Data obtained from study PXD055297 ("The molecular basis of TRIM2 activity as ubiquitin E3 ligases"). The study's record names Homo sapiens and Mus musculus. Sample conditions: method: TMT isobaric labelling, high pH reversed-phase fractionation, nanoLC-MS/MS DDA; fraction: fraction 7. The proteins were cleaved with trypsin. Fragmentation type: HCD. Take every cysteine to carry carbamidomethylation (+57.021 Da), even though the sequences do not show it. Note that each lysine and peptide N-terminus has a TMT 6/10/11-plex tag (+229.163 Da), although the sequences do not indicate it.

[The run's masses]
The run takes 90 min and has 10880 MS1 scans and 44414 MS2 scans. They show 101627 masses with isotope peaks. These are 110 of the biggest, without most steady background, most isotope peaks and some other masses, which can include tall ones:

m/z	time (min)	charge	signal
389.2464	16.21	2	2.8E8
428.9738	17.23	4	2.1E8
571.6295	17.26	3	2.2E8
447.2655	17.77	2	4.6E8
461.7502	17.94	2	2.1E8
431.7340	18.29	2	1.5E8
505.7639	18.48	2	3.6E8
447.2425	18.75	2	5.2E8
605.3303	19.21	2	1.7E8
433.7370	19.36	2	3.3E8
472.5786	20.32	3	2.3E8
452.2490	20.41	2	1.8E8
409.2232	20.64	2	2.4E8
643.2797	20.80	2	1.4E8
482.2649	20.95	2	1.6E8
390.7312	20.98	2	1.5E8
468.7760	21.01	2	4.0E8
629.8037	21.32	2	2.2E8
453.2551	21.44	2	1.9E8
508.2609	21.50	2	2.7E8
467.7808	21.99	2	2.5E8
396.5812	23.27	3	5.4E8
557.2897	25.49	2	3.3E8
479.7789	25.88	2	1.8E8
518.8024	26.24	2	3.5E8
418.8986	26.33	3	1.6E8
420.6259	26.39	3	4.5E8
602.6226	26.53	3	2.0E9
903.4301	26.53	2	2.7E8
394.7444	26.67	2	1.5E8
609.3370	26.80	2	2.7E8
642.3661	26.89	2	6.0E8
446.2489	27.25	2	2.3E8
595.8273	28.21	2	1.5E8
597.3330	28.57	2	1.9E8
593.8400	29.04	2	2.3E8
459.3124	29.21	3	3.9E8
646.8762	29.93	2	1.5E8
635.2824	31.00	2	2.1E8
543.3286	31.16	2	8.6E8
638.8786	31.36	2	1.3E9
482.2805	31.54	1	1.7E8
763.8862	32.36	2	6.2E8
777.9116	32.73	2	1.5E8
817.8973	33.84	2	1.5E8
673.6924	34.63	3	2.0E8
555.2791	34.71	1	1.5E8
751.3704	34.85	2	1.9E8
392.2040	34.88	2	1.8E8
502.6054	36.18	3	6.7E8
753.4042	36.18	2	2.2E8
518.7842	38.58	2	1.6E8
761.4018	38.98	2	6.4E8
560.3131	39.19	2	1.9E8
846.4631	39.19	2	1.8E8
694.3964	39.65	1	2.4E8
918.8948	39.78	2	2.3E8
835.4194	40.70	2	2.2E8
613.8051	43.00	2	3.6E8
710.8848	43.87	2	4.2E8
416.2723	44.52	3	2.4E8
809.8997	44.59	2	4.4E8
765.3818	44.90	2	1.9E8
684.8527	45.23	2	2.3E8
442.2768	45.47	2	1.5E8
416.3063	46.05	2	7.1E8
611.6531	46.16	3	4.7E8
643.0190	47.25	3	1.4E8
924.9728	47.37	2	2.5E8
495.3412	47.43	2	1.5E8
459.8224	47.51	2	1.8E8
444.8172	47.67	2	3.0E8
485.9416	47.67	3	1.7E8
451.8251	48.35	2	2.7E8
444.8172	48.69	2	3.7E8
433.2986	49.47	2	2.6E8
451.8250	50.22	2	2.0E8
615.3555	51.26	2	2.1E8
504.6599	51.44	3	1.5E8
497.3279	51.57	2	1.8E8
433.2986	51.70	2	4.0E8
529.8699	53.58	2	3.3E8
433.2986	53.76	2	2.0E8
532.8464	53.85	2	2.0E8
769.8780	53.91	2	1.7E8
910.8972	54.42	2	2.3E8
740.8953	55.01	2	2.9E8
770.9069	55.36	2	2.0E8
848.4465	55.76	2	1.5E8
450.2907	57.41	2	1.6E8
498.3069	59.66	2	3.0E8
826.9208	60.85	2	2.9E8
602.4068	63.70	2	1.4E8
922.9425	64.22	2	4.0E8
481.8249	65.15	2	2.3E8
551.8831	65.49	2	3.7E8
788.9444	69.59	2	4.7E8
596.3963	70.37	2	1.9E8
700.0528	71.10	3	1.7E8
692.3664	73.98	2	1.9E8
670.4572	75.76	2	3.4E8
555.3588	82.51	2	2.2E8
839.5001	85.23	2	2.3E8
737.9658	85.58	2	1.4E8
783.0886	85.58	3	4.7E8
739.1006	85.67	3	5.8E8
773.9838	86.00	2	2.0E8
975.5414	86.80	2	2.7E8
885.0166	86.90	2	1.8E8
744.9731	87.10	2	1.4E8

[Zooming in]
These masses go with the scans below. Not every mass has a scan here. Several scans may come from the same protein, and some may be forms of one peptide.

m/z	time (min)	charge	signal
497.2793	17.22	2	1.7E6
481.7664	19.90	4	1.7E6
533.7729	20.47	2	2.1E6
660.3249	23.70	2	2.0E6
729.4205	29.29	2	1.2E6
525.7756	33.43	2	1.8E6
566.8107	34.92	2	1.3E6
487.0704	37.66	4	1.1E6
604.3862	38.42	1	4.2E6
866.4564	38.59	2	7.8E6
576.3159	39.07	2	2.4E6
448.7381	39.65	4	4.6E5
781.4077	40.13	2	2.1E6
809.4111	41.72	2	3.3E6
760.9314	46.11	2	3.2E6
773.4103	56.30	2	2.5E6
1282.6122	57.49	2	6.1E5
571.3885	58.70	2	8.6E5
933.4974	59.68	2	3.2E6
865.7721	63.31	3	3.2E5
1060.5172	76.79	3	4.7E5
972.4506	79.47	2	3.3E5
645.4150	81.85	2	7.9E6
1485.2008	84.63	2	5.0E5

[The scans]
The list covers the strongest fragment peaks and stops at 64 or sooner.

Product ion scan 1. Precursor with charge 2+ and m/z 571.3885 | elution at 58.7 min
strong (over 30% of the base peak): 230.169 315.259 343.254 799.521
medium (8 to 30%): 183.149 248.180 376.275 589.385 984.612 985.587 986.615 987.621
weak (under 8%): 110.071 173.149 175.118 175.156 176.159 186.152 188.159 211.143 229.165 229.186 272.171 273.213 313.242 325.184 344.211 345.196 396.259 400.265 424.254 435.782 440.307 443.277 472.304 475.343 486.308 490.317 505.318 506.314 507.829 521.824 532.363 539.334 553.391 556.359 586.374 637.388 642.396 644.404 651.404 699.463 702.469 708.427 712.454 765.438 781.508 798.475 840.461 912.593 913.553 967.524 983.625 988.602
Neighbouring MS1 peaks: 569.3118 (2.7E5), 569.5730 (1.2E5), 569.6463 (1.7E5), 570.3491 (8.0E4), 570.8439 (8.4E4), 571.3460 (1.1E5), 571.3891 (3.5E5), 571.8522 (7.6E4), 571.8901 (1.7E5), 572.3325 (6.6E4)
Putative peptide: IPIGGVK (confidence 0.90); or LPLGGVK (confidence 0.05)
Matched peaks, taking the likeliest candidate: [(183.15, "internal-PI-CO"), (211.14, "internal-PI"), (230.17, "tag ion"), (315.26, "a1+"), (325.18, "internal-PIGG"), (343.25, "b1+"), (376.28, "y1+"), (400.27, "y6++"), (424.25, "internal-PIGGV"), (440.31, "b2+"), (475.34, "y2+"), (532.36, "y3+"), (553.39, "b3+"), (589.39, "y4+"), (702.47, "y5+"), (799.52, "y6+")]

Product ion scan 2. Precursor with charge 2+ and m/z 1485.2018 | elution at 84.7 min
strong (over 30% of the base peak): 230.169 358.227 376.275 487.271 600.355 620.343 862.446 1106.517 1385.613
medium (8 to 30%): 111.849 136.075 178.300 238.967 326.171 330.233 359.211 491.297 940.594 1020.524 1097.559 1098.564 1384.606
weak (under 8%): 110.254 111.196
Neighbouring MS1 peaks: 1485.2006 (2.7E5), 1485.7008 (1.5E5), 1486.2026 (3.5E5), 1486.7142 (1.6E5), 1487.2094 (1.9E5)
Putative peptide: QELFDEDYDYPLDYNTVEDK (confidence 0.99)
Matched peaks: [(136.08, "Y immonium"), (230.17, "tag ion"), (326.17, "internal-PLD"), (330.23, "a1+"), (358.23, "b1+"), (376.28, "y1+"), (487.27, "b2+"), (491.30, "y2+"), (600.36, "b3+"), (620.34, "y3+"), (862.45, "b5+"), (1097.56, "y7+"), (1098.56, "y7+ iso1"), (1106.52, "b7+"), (1384.61, "b9+")]

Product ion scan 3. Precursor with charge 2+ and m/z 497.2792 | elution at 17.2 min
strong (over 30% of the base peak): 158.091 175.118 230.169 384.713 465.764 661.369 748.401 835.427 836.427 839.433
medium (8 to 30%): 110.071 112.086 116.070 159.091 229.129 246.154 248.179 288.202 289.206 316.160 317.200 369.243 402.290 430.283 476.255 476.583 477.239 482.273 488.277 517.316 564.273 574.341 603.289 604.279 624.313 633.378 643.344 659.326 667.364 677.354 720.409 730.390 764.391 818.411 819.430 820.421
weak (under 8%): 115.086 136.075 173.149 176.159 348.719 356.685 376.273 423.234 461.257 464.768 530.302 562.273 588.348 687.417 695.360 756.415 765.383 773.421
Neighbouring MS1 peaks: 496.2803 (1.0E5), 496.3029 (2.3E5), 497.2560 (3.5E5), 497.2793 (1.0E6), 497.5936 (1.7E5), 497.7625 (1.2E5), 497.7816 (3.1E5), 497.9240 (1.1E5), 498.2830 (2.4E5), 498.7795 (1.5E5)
Putative peptide: SISGSSAR (confidence 0.99)
Matched peaks: [(112.09, "R-NH3 immonium"), (158.09, "y1-NH3+"), (175.12, "y1+"), (229.13, "y2-NH3+"), (230.17, "tag ion"), (246.15, "y2+"), (289.21, "a1+"), (316.16, "y3-NH3+"), (317.20, "b1+"), (402.29, "a2+"), (430.28, "b2+"), (477.24, "y5+"), (488.28, "precursor-H2O++"), (517.32, "b3+"), (564.27, "y6+"), (574.34, "b4+"), (633.38, "a5+"), (661.37, "b5+"), (677.35, "y7+"), (720.41, "a6+"), (730.39, "b6-H2O+"), (748.40, "b6+"), (819.43, "b7+")]

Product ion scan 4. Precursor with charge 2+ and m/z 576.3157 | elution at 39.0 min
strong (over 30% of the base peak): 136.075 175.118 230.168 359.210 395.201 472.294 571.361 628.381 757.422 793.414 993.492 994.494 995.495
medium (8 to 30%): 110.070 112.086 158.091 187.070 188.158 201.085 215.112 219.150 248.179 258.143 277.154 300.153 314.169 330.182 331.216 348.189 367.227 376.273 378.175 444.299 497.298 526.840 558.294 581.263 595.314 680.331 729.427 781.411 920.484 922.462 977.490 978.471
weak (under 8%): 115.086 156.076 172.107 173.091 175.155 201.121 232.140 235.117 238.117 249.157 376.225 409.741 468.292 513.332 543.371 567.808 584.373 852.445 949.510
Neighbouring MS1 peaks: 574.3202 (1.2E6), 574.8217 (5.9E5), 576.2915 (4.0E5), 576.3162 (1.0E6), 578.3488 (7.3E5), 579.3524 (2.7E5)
Putative peptide: ELVGEYGR (confidence 0.99)
Matched peaks: [(112.09, "R-NH3 immonium"), (136.08, "Y immonium"), (158.09, "y1-NH3+"), (175.12, "y1+"), (187.07, "internal-GE"), (215.11, "y2-NH3+"), (230.17, "tag ion"), (232.14, "y2+"), (331.22, "a1+"), (359.21, "b1+"), (378.18, "y3-NH3+"), (395.20, "y3+"), (444.30, "a2+"), (472.29, "b2+"), (543.37, "a3+"), (571.36, "b3+"), (581.26, "y5+"), (628.38, "b4+"), (680.33, "y6+"), (729.43, "a5+"), (757.42, "b5+"), (793.41, "y7+"), (920.48, "b6+")]

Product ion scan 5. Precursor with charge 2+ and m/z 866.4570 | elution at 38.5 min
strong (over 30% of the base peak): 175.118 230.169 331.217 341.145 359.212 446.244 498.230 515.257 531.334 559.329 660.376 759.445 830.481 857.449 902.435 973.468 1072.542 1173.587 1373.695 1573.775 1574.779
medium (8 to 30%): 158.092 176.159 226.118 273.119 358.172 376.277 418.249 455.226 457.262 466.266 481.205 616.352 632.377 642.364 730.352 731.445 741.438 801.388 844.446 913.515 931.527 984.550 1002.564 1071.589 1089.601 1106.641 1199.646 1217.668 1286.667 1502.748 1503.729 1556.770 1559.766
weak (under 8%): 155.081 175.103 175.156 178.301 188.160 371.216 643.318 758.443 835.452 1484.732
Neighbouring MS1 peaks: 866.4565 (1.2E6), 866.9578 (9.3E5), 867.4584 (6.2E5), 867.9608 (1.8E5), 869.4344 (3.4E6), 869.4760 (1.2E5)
Putative peptide: ESLTVATASQPGADR (confidence 0.99)
Matched peaks: [(155.08, "internal-PG"), (158.09, "y1-NH3+"), (175.12, "y1+"), (226.12, "internal-QP"), (230.17, "tag ion"), (273.12, "y2-NH3+"), (331.22, "a1+"), (341.15, "internal-PGAD"), (359.21, "b1+"), (418.25, "a2+"), (446.24, "b2+"), (498.23, "y5-NH3+"), (515.26, "y5+"), (531.33, "a3+"), (559.33, "b3+"), (632.38, "a4+"), (642.36, "b4-H2O+"), (643.32, "y6+"), (660.38, "b4+"), (730.35, "y7+"), (731.45, "a5+"), (741.44, "b5-H2O+"), (759.45, "b5+"), (801.39, "y8+"), (830.48, "b6+"), (857.45, "precursor-H2O++"), (902.44, "y9+"), (913.52, "b7-H2O+"), (931.53, "b7+"), (973.47, "y10+"), (984.55, "b8-H2O+"), (1002.56, "b8+"), (1071.59, "b9-H2O+"), (1072.54, "y11+"), (1089.60, "b9+"), (1173.59, "y12+"), (1199.65, "b10-H2O+"), (1217.67, "b10+"), (1286.67, "y13+"), (1373.70, "y14+")]

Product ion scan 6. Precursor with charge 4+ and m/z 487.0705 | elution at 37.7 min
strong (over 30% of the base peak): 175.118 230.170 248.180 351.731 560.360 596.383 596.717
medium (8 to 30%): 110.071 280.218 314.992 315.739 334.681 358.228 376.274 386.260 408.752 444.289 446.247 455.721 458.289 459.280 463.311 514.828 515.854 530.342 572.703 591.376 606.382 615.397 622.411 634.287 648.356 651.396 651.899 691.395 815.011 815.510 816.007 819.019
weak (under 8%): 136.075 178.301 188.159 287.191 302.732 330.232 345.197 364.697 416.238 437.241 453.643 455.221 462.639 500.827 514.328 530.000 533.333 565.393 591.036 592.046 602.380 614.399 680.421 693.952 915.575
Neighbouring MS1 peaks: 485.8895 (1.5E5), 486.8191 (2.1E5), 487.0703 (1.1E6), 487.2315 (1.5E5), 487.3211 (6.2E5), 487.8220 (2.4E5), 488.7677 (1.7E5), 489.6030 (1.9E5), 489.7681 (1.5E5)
Putative peptide: KDNVLKPSK (confidence 0.99)
Matched peaks: [(230.17, "tag ion"), (351.73, "b2++"), (376.27, "y1+"), (408.75, "b3++"), (458.29, "b4++"), (462.64, "b6+++"), (463.31, "y2+"), (514.83, "b5++"), (515.85, "y5++"), (560.36, "y3+"), (565.39, "y6++"), (622.41, "y7++"), (915.58, "b4+")]

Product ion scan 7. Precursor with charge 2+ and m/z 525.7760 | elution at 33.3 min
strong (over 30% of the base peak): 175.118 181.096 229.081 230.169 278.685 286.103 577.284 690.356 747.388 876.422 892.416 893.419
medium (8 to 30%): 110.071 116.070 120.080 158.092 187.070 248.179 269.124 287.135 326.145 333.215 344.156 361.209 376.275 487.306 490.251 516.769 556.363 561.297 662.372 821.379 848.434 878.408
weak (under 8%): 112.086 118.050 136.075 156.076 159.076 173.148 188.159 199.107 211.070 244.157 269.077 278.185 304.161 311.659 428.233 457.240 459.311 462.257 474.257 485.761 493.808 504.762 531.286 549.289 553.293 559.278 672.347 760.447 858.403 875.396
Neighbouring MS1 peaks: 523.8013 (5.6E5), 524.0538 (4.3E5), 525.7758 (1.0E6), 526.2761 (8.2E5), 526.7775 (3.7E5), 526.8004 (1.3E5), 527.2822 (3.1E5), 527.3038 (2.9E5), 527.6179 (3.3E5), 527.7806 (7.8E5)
Putative peptide: MESLGER (confidence 0.95)
Matched peaks: [(112.09, "R-NH3 immonium"), (158.09, "y1-NH3+"), (175.12, "y1+"), (230.17, "tag ion"), (287.14, "y2-NH3+"), (304.16, "y2+"), (333.22, "a1+"), (344.16, "y3-NH3+"), (361.21, "b1+"), (457.24, "y4-NH3+"), (462.26, "a2+"), (490.25, "b2+"), (516.77, "precursor-H2O++"), (549.29, "a3+"), (559.28, "b3-H2O+"), (561.30, "y5+"), (577.28, "b3+"), (747.39, "b5+"), (848.43, "a6+"), (876.42, "b6+")]

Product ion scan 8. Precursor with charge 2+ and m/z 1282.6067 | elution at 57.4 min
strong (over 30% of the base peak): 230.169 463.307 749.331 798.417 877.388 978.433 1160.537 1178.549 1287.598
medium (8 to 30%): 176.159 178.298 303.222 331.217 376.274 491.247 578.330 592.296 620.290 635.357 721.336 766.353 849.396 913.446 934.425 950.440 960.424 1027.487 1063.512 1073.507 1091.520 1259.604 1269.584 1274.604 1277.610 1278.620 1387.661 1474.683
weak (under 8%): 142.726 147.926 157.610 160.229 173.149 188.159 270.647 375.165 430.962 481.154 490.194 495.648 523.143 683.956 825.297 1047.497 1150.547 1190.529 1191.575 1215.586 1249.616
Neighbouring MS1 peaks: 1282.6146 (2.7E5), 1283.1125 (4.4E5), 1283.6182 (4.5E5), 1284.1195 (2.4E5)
Putative peptide: TCEEQTLSVPYNDYGDSK (confidence 0.90)
Matched peaks: [(230.17, "tag ion"), (303.22, "a1+"), (331.22, "b1+"), (375.17, "internal-PYN"), (376.27, "y1+"), (463.31, "y2+"), (490.19, "internal-PYND"), (491.25, "b2+"), (578.33, "y3+"), (592.30, "a3+"), (620.29, "b3+"), (635.36, "y4+"), (721.34, "a4+"), (749.33, "b4+"), (798.42, "y5+"), (849.40, "a5+"), (877.39, "b5+"), (913.45, "y6+"), (950.44, "a6+"), (960.42, "b6-H2O+"), (978.43, "b6+"), (1027.49, "y7+"), (1073.51, "b7-H2O+"), (1091.52, "b7+"), (1160.54, "b8-H2O+"), (1178.55, "b8+"), (1259.60, "b9-H2O+"), (1269.58, "y9-H2O+"), (1277.61, "b9+"), (1278.62, "b9+ iso1"), (1287.60, "y9+")]

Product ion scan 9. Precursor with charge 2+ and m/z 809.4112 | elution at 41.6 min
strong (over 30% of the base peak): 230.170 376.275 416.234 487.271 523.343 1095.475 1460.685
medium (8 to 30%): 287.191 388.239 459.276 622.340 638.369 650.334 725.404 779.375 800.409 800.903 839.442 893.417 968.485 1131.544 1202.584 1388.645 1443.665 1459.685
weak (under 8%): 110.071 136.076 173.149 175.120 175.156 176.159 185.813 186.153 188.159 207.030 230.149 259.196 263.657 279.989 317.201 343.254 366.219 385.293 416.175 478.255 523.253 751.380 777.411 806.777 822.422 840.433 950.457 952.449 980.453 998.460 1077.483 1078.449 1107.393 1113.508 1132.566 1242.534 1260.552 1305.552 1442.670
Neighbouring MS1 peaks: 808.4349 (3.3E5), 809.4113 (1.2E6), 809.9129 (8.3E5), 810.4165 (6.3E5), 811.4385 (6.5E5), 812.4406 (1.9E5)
Putative peptide: GEAYENSDFK (confidence 0.99)
Matched peaks: [(136.08, "Y immonium"), (230.17, "tag ion"), (259.20, "a1+"), (287.19, "b1+"), (376.28, "y1+"), (388.24, "a2+"), (416.23, "b2+"), (459.28, "a3+"), (487.27, "b3+"), (523.34, "y2+"), (622.34, "a4+"), (638.37, "y3+"), (650.33, "b4+"), (725.40, "y4+"), (751.38, "a5+"), (779.38, "b5+"), (800.41, "precursor-H2O++"), (800.90, "precursor-NH3++"), (822.42, "y5-NH3+"), (839.44, "y5+"), (893.42, "b6+"), (952.45, "a7+"), (968.49, "y6+"), (980.45, "b7+"), (1078.45, "b8-NH3+"), (1095.48, "b8+"), (1131.54, "y7+"), (1202.58, "y8+"), (1242.53, "b9+")]

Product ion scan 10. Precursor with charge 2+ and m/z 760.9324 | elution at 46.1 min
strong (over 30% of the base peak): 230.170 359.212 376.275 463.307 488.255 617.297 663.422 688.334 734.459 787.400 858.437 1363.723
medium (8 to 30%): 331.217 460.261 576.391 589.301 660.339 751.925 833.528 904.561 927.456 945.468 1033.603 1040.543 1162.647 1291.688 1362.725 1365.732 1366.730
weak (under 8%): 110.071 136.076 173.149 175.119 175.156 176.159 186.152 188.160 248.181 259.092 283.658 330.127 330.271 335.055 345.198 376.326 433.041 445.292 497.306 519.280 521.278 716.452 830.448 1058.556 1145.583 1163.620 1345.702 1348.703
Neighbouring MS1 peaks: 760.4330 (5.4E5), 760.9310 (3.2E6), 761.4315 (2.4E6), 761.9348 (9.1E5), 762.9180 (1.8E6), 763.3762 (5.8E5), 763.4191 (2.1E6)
Putative peptide: EEEAVASISK (confidence 0.99)
Matched peaks: [(230.17, "tag ion"), (259.09, "internal-EE"), (330.13, "internal-EEA"), (331.22, "a1+"), (359.21, "b1+"), (376.28, "y1+"), (445.29, "y2-H2O+"), (460.26, "a2+"), (463.31, "y2+"), (488.26, "b2+"), (576.39, "y3+"), (589.30, "a3+"), (617.30, "b3+"), (660.34, "a4+"), (663.42, "y4+"), (688.33, "b4+"), (716.45, "y5-H2O+"), (734.46, "y5+"), (751.93, "precursor-H2O++"), (787.40, "b5+"), (830.45, "a6+"), (833.53, "y6+"), (858.44, "b6+"), (904.56, "y7+"), (927.46, "b7-H2O+"), (945.47, "b7+"), (1033.60, "y8+"), (1040.54, "b8-H2O+"), (1058.56, "b8+"), (1145.58, "b9+"), (1162.65, "y9+")]

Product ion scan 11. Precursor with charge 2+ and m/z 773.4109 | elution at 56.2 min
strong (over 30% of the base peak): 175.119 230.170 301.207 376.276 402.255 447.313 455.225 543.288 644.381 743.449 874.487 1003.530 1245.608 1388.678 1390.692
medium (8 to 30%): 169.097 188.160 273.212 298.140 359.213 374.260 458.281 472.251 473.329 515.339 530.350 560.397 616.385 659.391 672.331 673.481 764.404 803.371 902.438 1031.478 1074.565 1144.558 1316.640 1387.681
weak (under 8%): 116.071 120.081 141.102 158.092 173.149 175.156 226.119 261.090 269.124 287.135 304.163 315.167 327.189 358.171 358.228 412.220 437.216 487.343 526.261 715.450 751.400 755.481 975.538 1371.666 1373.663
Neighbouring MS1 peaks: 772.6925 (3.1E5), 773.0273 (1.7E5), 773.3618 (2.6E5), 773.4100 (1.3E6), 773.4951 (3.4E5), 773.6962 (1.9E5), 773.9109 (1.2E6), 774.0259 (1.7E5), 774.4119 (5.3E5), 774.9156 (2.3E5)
Putative peptide: ATLEVMEAPAER (confidence 0.99)
Matched peaks: [(141.10, "internal-AP-CO"), (158.09, "y1-NH3+"), (169.10, "internal-AP"), (175.12, "y1+"), (230.17, "tag ion"), (261.09, "internal-ME"), (273.21, "a1+"), (287.14, "y2-NH3+"), (298.14, "internal-EAP"), (301.21, "b1+"), (304.16, "y2+"), (358.17, "y3-NH3+"), (374.26, "a2+"), (402.26, "b2+"), (455.23, "y4-NH3+"), (472.25, "y4+"), (487.34, "a3+"), (515.34, "b3+"), (526.26, "y5-NH3+"), (543.29, "y5+"), (616.39, "a4+"), (644.38, "b4+"), (672.33, "y6+"), (715.45, "a5+"), (743.45, "b5+"), (764.40, "precursor-H2O++"), (803.37, "y7+"), (874.49, "b6+"), (902.44, "y8+"), (975.54, "a7+"), (1003.53, "b7+"), (1031.48, "y9+"), (1074.57, "b8+"), (1144.56, "y10+"), (1245.61, "y11+")]

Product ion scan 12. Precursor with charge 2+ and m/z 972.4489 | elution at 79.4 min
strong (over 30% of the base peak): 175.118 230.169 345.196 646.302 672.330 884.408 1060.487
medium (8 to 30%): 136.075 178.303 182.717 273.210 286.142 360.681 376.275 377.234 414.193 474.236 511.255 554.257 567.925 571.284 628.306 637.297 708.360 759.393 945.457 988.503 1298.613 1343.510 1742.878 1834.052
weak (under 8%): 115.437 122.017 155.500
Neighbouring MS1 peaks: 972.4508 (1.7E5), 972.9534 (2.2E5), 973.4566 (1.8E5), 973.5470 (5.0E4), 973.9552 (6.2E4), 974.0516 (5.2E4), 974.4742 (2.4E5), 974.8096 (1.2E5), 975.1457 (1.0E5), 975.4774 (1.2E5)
Putative peptide: DWDLWDPDTPPSDR (confidence 0.99)
Matched peaks: [(175.12, "y1+"), (230.17, "tag ion"), (345.20, "b1+"), (474.24, "y4+"), (554.26, "y5-NH3+"), (571.28, "y5+"), (646.30, "b3+"), (672.33, "y6+"), (759.39, "b4+"), (884.41, "y8+"), (945.46, "b5+"), (1060.49, "b6+"), (1298.61, "y11+")]

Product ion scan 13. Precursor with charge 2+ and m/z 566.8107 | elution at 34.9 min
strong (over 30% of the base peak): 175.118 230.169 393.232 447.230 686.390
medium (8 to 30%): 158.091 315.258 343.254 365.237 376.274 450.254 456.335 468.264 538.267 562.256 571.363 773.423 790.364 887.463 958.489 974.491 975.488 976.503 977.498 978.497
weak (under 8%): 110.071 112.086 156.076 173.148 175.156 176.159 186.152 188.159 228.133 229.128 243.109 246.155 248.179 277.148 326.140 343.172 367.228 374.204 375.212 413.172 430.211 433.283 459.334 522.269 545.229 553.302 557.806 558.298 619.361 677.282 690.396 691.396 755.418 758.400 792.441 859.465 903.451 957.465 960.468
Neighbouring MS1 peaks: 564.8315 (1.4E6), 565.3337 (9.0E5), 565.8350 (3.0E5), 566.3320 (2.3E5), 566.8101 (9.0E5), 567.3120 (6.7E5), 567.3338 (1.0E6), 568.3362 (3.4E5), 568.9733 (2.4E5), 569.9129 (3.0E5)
Putative peptide: ILDDSNAR (confidence 0.99)
Matched peaks: [(112.09, "R-NH3 immonium"), (158.09, "y1-NH3+"), (175.12, "y1+"), (229.13, "y2-NH3+"), (230.17, "tag ion"), (246.16, "y2+"), (315.26, "a1+"), (343.17, "y3-NH3+"), (343.25, "b1+"), (447.23, "y4+"), (456.34, "b2+"), (545.23, "y5-NH3+"), (557.81, "precursor-H2O++"), (558.30, "precursor-NH3++"), (562.26, "y5+"), (571.36, "b3+"), (677.28, "y6+"), (686.39, "b4+"), (755.42, "b5-H2O+"), (773.42, "b5+"), (790.36, "y7+"), (859.47, "a6+"), (887.46, "b6+")]

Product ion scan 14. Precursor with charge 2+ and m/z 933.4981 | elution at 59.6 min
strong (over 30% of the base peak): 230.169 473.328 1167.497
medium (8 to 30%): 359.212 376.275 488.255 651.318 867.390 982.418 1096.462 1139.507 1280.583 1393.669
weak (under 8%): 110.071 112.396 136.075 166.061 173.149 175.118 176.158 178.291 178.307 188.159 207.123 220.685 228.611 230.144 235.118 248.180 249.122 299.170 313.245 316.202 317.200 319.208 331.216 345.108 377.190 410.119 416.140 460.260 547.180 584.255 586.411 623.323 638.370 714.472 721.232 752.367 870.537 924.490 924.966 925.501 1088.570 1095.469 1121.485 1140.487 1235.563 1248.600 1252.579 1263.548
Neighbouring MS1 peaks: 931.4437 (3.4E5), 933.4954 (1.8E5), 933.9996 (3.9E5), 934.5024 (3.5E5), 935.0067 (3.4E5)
Putative peptide: EEYTDDNALIPK (confidence 0.99)
Matched peaks: [(136.08, "Y immonium"), (230.17, "tag ion"), (299.17, "internal-NAL"), (331.22, "a1+"), (359.21, "b1+"), (376.28, "y1+"), (416.14, "internal-DDNA"), (460.26, "a2+"), (473.33, "y2+"), (488.26, "b2+"), (586.41, "y3+"), (623.32, "a3+"), (651.32, "b3+"), (752.37, "b4+"), (867.39, "b5+"), (924.49, "precursor-H2O++"), (982.42, "b6+"), (1096.46, "b7+"), (1139.51, "a8+"), (1167.50, "b8+"), (1252.58, "a9+"), (1263.55, "b9-NH3+"), (1280.58, "b9+"), (1393.67, "b10+")]

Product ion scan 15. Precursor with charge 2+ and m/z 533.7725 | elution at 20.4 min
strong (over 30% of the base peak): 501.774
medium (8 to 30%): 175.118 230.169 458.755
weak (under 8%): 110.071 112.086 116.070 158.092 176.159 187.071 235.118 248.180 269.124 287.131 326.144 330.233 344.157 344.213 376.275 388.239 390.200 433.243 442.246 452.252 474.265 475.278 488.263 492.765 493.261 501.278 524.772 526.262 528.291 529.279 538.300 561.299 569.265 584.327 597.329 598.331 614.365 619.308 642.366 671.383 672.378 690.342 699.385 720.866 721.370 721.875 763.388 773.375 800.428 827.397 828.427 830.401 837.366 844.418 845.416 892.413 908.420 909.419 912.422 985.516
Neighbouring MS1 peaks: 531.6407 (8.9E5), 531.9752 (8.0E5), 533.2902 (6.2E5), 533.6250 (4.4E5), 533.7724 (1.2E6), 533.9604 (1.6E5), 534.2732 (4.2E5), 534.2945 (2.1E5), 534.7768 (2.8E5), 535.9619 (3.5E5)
Compared with scan 7, this peptide measures about 15.99 Da heavier. Recurring here: scan 7's y1+ and y5+. Shifted by that mass: that scan's b5+ to 763.39, b6+ to 892.41.
Putative peptide: M[Oxidation]ESLGER (confidence 0.85); or something else (confidence 0.15)
Matched peaks: [(112.09, "R-NH3 immonium"), (158.09, "y1-NH3+"), (175.12, "y1+"), (230.17, "tag ion"), (287.13, "y2-NH3+"), (344.16, "y3-NH3+"), (442.25, "b2-CH4SO+"), (474.27, "y4+"), (501.77, "precursor-CH4SO++"), (524.77, "precursor-H2O++"), (529.28, "b3-CH4SO+"), (561.30, "y5+"), (642.37, "b4-CH4SO+"), (690.34, "y6+"), (699.39, "b5-CH4SO+"), (763.39, "b5+"), (828.43, "b6-CH4SO+"), (892.41, "b6+")]

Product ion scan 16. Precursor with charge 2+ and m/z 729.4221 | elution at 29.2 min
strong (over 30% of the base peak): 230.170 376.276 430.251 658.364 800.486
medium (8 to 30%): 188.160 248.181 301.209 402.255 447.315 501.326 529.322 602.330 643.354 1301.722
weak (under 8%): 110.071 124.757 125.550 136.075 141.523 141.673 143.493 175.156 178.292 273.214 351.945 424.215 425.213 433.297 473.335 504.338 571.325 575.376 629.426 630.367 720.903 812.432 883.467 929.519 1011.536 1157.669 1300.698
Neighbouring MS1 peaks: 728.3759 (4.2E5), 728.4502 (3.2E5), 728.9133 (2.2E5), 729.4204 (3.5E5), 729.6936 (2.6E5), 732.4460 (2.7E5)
Putative peptide: AEVEPGAQAK (confidence 0.99)
Matched peaks: [(230.17, "tag ion"), (273.21, "a1+"), (301.21, "b1+"), (376.28, "y1+"), (402.26, "a2+"), (425.21, "internal-PGAQA"), (430.25, "b2+"), (447.32, "y2+"), (501.33, "a3+"), (529.32, "b3+"), (575.38, "y3+"), (630.37, "a4+"), (658.36, "b4+"), (720.90, "precursor-NH3++"), (800.49, "y6+"), (812.43, "b6+"), (883.47, "b7+"), (929.52, "y7+"), (1011.54, "b8+")]

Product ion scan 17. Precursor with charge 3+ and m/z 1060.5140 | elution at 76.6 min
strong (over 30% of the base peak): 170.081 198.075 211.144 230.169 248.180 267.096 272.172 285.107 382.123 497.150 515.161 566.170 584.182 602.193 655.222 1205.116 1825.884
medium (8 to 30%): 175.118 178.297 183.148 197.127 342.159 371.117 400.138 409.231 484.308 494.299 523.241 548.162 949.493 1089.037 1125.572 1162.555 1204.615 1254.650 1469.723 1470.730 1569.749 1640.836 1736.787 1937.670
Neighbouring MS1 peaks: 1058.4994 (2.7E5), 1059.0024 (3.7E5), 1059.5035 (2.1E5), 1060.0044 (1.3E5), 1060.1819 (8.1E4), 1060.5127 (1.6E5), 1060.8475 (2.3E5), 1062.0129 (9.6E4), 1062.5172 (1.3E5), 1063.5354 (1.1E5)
Putative peptide: unknown

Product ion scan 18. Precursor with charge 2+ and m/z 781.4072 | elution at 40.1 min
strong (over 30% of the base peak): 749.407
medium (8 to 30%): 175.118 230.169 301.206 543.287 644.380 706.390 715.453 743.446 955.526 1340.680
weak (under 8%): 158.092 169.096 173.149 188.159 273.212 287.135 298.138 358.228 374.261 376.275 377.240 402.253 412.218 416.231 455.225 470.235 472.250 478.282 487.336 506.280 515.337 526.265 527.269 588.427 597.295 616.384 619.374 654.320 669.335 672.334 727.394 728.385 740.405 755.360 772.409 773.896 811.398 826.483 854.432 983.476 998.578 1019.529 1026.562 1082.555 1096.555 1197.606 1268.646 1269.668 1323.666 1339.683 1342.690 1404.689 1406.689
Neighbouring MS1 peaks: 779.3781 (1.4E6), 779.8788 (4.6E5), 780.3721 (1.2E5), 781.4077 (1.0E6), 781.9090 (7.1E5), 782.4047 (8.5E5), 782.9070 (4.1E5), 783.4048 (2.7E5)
Relative to scan 11, the neutral mass is about 15.99 Da heavier. Recurring here: scan 11's b2+, b3+, b4+, b5+, y1+, y4+, y5+ and y6+. Moved by the same mass: scan 11's b7+ to 1019.53.
Putative peptide: ATLEVM[Oxidation]EAPAER (confidence 0.99)
Matched peaks: [(158.09, "y1-NH3+"), (175.12, "y1+"), (230.17, "tag ion"), (273.21, "a1+"), (287.14, "y2-NH3+"), (298.14, "internal-EAP"), (301.21, "b1+"), (374.26, "a2+"), (402.25, "b2+"), (455.23, "y4-NH3+"), (472.25, "y4+"), (515.34, "b3+"), (526.27, "y5-NH3+"), (543.29, "y5+"), (616.38, "a4+"), (644.38, "b4+"), (654.32, "y6-H2O+"), (672.33, "y6+"), (715.45, "a5+"), (743.45, "b5+"), (749.41, "precursor-CH4SO++"), (826.48, "b6-CH4SO+"), (854.43, "y8-CH4SO+"), (955.53, "b7-CH4SO+"), (983.48, "y9-CH4SO+"), (1019.53, "b7+"), (1026.56, "b8-CH4SO+"), (1096.56, "y10-CH4SO+"), (1197.61, "y11-CH4SO+")]

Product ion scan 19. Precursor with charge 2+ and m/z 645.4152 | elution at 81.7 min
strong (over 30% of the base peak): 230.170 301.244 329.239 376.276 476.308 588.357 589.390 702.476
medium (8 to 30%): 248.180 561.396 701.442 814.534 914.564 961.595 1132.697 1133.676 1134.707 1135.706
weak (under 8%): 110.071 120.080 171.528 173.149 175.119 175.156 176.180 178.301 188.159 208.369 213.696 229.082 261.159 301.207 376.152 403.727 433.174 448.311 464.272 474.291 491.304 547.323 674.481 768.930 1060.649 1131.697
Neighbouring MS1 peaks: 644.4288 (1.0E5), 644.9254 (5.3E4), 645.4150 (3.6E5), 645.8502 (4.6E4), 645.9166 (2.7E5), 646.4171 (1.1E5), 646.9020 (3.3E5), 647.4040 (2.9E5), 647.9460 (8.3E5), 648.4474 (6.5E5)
Putative peptide: VFLLPDK (confidence 0.99)
Matched peaks: [(120.08, "F immonium"), (230.17, "tag ion"), (261.16, "internal-FL"), (301.24, "a1+"), (329.24, "b1+"), (376.28, "y1+"), (448.31, "a2+"), (476.31, "b2+"), (491.30, "y2+"), (561.40, "a3+"), (588.36, "y3+"), (589.39, "b3+"), (674.48, "a4+"), (701.44, "y4+"), (702.48, "b4+"), (814.53, "y5+"), (914.56, "b6+"), (961.60, "y6+")]

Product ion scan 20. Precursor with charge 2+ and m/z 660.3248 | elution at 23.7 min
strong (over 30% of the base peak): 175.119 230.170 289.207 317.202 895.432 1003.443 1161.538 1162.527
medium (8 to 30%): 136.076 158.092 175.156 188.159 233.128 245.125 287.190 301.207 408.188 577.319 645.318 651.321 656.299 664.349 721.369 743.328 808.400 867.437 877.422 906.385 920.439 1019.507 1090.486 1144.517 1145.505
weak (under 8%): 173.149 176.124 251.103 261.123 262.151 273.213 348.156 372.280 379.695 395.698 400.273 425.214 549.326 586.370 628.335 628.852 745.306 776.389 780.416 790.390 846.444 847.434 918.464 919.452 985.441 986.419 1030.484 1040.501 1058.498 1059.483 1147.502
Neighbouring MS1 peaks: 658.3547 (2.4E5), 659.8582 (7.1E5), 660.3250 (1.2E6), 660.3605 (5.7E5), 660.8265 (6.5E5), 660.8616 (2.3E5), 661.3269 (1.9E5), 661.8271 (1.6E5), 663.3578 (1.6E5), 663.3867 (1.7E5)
Putative peptide: SPYSGSSYSR (confidence 0.99)
Matched peaks: [(136.08, "Y immonium"), (158.09, "y1-NH3+"), (175.12, "y1+"), (176.12, "y1+ iso1"), (230.17, "tag ion"), (233.13, "internal-PY-CO"), (245.13, "y2-NH3+"), (251.10, "internal-YS"), (261.12, "internal-PY"), (262.15, "y2+"), (289.21, "a1+"), (317.20, "b1+"), (348.16, "internal-PYS"), (408.19, "y3-NH3+"), (425.21, "y3+"), (549.33, "a3+"), (577.32, "b3+"), (651.32, "precursor-H2O++"), (656.30, "y6+"), (664.35, "b4+"), (721.37, "b5+"), (743.33, "y7+"), (790.39, "b6-H2O+"), (808.40, "b6+"), (867.44, "a7+"), (877.42, "b7-H2O+"), (895.43, "b7+"), (906.39, "y8+"), (985.44, "y9-H2O+"), (986.42, "y9-NH3+"), (1003.44, "y9+"), (1058.50, "b8+")]

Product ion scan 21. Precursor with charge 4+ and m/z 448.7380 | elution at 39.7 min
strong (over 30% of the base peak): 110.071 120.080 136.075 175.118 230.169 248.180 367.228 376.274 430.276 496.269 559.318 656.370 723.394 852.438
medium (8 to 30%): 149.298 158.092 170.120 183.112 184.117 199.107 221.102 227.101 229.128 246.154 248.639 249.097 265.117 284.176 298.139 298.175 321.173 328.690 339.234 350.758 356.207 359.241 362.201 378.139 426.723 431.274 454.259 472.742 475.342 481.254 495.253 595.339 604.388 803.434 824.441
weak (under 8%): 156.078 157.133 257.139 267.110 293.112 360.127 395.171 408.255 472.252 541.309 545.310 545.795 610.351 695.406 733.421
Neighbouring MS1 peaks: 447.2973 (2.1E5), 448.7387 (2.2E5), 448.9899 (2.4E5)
Putative peptide: HEVQEHFPEALAR (confidence 0.99)
Matched peaks: [(110.07, "H immonium"), (120.08, "F immonium"), (158.09, "y1-NH3+"), (175.12, "y1+"), (184.12, "b1++"), (199.11, "internal-PE-CO"), (227.10, "internal-PE"), (229.13, "y2-NH3+"), (230.17, "tag ion"), (246.15, "y2+"), (248.64, "b2++"), (249.10, "internal-EH-H2O"), (267.11, "internal-EH"), (298.14, "internal-PEA"), (298.18, "b3++"), (328.69, "y6++"), (339.23, "a1+"), (359.24, "y3+"), (362.20, "b4++"), (367.23, "b1+"), (426.72, "b5++"), (430.28, "y4+"), (495.25, "b6++"), (496.27, "b2+"), (541.31, "y5-H2O+"), (559.32, "y5+"), (595.34, "b3+"), (656.37, "y6+"), (695.41, "a4+"), (723.39, "b4+"), (803.43, "y7+"), (824.44, "a5+"), (852.44, "b5+")]

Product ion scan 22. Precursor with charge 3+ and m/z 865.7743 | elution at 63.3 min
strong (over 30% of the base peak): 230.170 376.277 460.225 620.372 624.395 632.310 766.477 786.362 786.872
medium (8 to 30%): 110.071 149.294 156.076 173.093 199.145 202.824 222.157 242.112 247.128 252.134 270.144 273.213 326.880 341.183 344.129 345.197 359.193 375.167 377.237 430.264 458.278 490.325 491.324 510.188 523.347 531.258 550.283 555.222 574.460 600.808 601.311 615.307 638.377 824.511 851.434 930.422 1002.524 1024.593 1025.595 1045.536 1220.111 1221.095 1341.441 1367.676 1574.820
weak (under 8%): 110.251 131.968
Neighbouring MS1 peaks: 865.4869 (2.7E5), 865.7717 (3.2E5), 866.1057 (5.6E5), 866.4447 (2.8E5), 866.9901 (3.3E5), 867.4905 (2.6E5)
Putative peptide: DDATPVRDEPMDAESITFK (confidence 0.99)
Matched peaks: [(230.17, "tag ion"), (252.13, "internal-ATP-H2O"), (270.14, "internal-ATP"), (344.13, "internal-PMD"), (345.20, "b1+"), (376.28, "y1+"), (460.23, "b2+"), (523.35, "y2+"), (531.26, "b3+"), (550.28, "b8++"), (624.40, "y3+"), (632.31, "b4+"), (786.36, "b12++"), (824.51, "y5+"), (1024.59, "y7+"), (1025.60, "y7+ iso1")]

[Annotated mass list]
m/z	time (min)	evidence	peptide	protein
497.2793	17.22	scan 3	SISGSSAR	Puf60
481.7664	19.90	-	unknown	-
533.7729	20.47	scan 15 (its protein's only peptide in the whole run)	M[Oxidation]ESLGER	Gls (rests on one peptide)
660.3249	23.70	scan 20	SPYSGSSYSR	Rbbp6
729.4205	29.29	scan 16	AEVEPGAQAK	Gprasp1
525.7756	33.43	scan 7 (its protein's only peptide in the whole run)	MESLGER	Gls (rests on one peptide)
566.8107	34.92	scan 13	ILDDSNAR	Tdh
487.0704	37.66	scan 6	KDNVLKPSK	Rbbp6
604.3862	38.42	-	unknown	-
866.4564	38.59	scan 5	ESLTVATASQPGADR	Rbbp6
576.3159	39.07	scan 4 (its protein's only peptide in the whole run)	ELVGEYGR	Pnpla6 (rests on one peptide)
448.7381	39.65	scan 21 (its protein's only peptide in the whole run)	HEVQEHFPEALAR	Pik3cd (rests on one peptide)
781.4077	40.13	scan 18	ATLEVM[Oxidation]EAPAER	Tdh
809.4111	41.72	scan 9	GEAYENSDFK	Gprasp1
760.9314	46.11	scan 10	EEEAVASISK	Rbbp6
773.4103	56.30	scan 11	ATLEVMEAPAER	Tdh
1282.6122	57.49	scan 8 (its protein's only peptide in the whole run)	TCEEQTLSVPYNDYGDSK	Astn1 (rests on one peptide)
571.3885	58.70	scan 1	IPIGGVK	Rbbp6 (or a close relative)
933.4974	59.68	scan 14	EEYTDDNALIPK	Rbbp6
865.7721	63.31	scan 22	DDATPVRDEPMDAESITFK	Rbbp6
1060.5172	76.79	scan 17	unknown	-
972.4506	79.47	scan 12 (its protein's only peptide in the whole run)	DWDLWDPDTPPSDR	Fcsk (rests on one peptide)
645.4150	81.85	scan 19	VFLLPDK	Syt1 (or a close relative)
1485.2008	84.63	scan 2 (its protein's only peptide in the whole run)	QELFDEDYDYPLDYNTVEDK	Suco (rests on one peptide)

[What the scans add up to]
- Scans 1, 5, 6, 10, 14, 20 and 22: 7 peptides of E3 ubiquitin-protein ligase RBBP6 (Rbbp6, P97868). These scans cover residues 55-66, 75-81, 689-698, 982-1000, 1032-1040, 1654-1663 and 1675-1689 of its 1790 residues. 1 of the peptides could also come from a close relative.
- Scans 9 and 16: 2 peptides of G-protein coupled receptor-associated sorting protein 1 (Gprasp1, Q5U4C1). These scans cover residues 4-13 and 181-190 of its 1347 residues.
- Scans 11, 13 and 18: 2 peptides of L-threonine 3-dehydrogenase, mitochondrial (Tdh, Q8K3F7). These scans cover residues 274-285 and 334-341 of its 373 residues.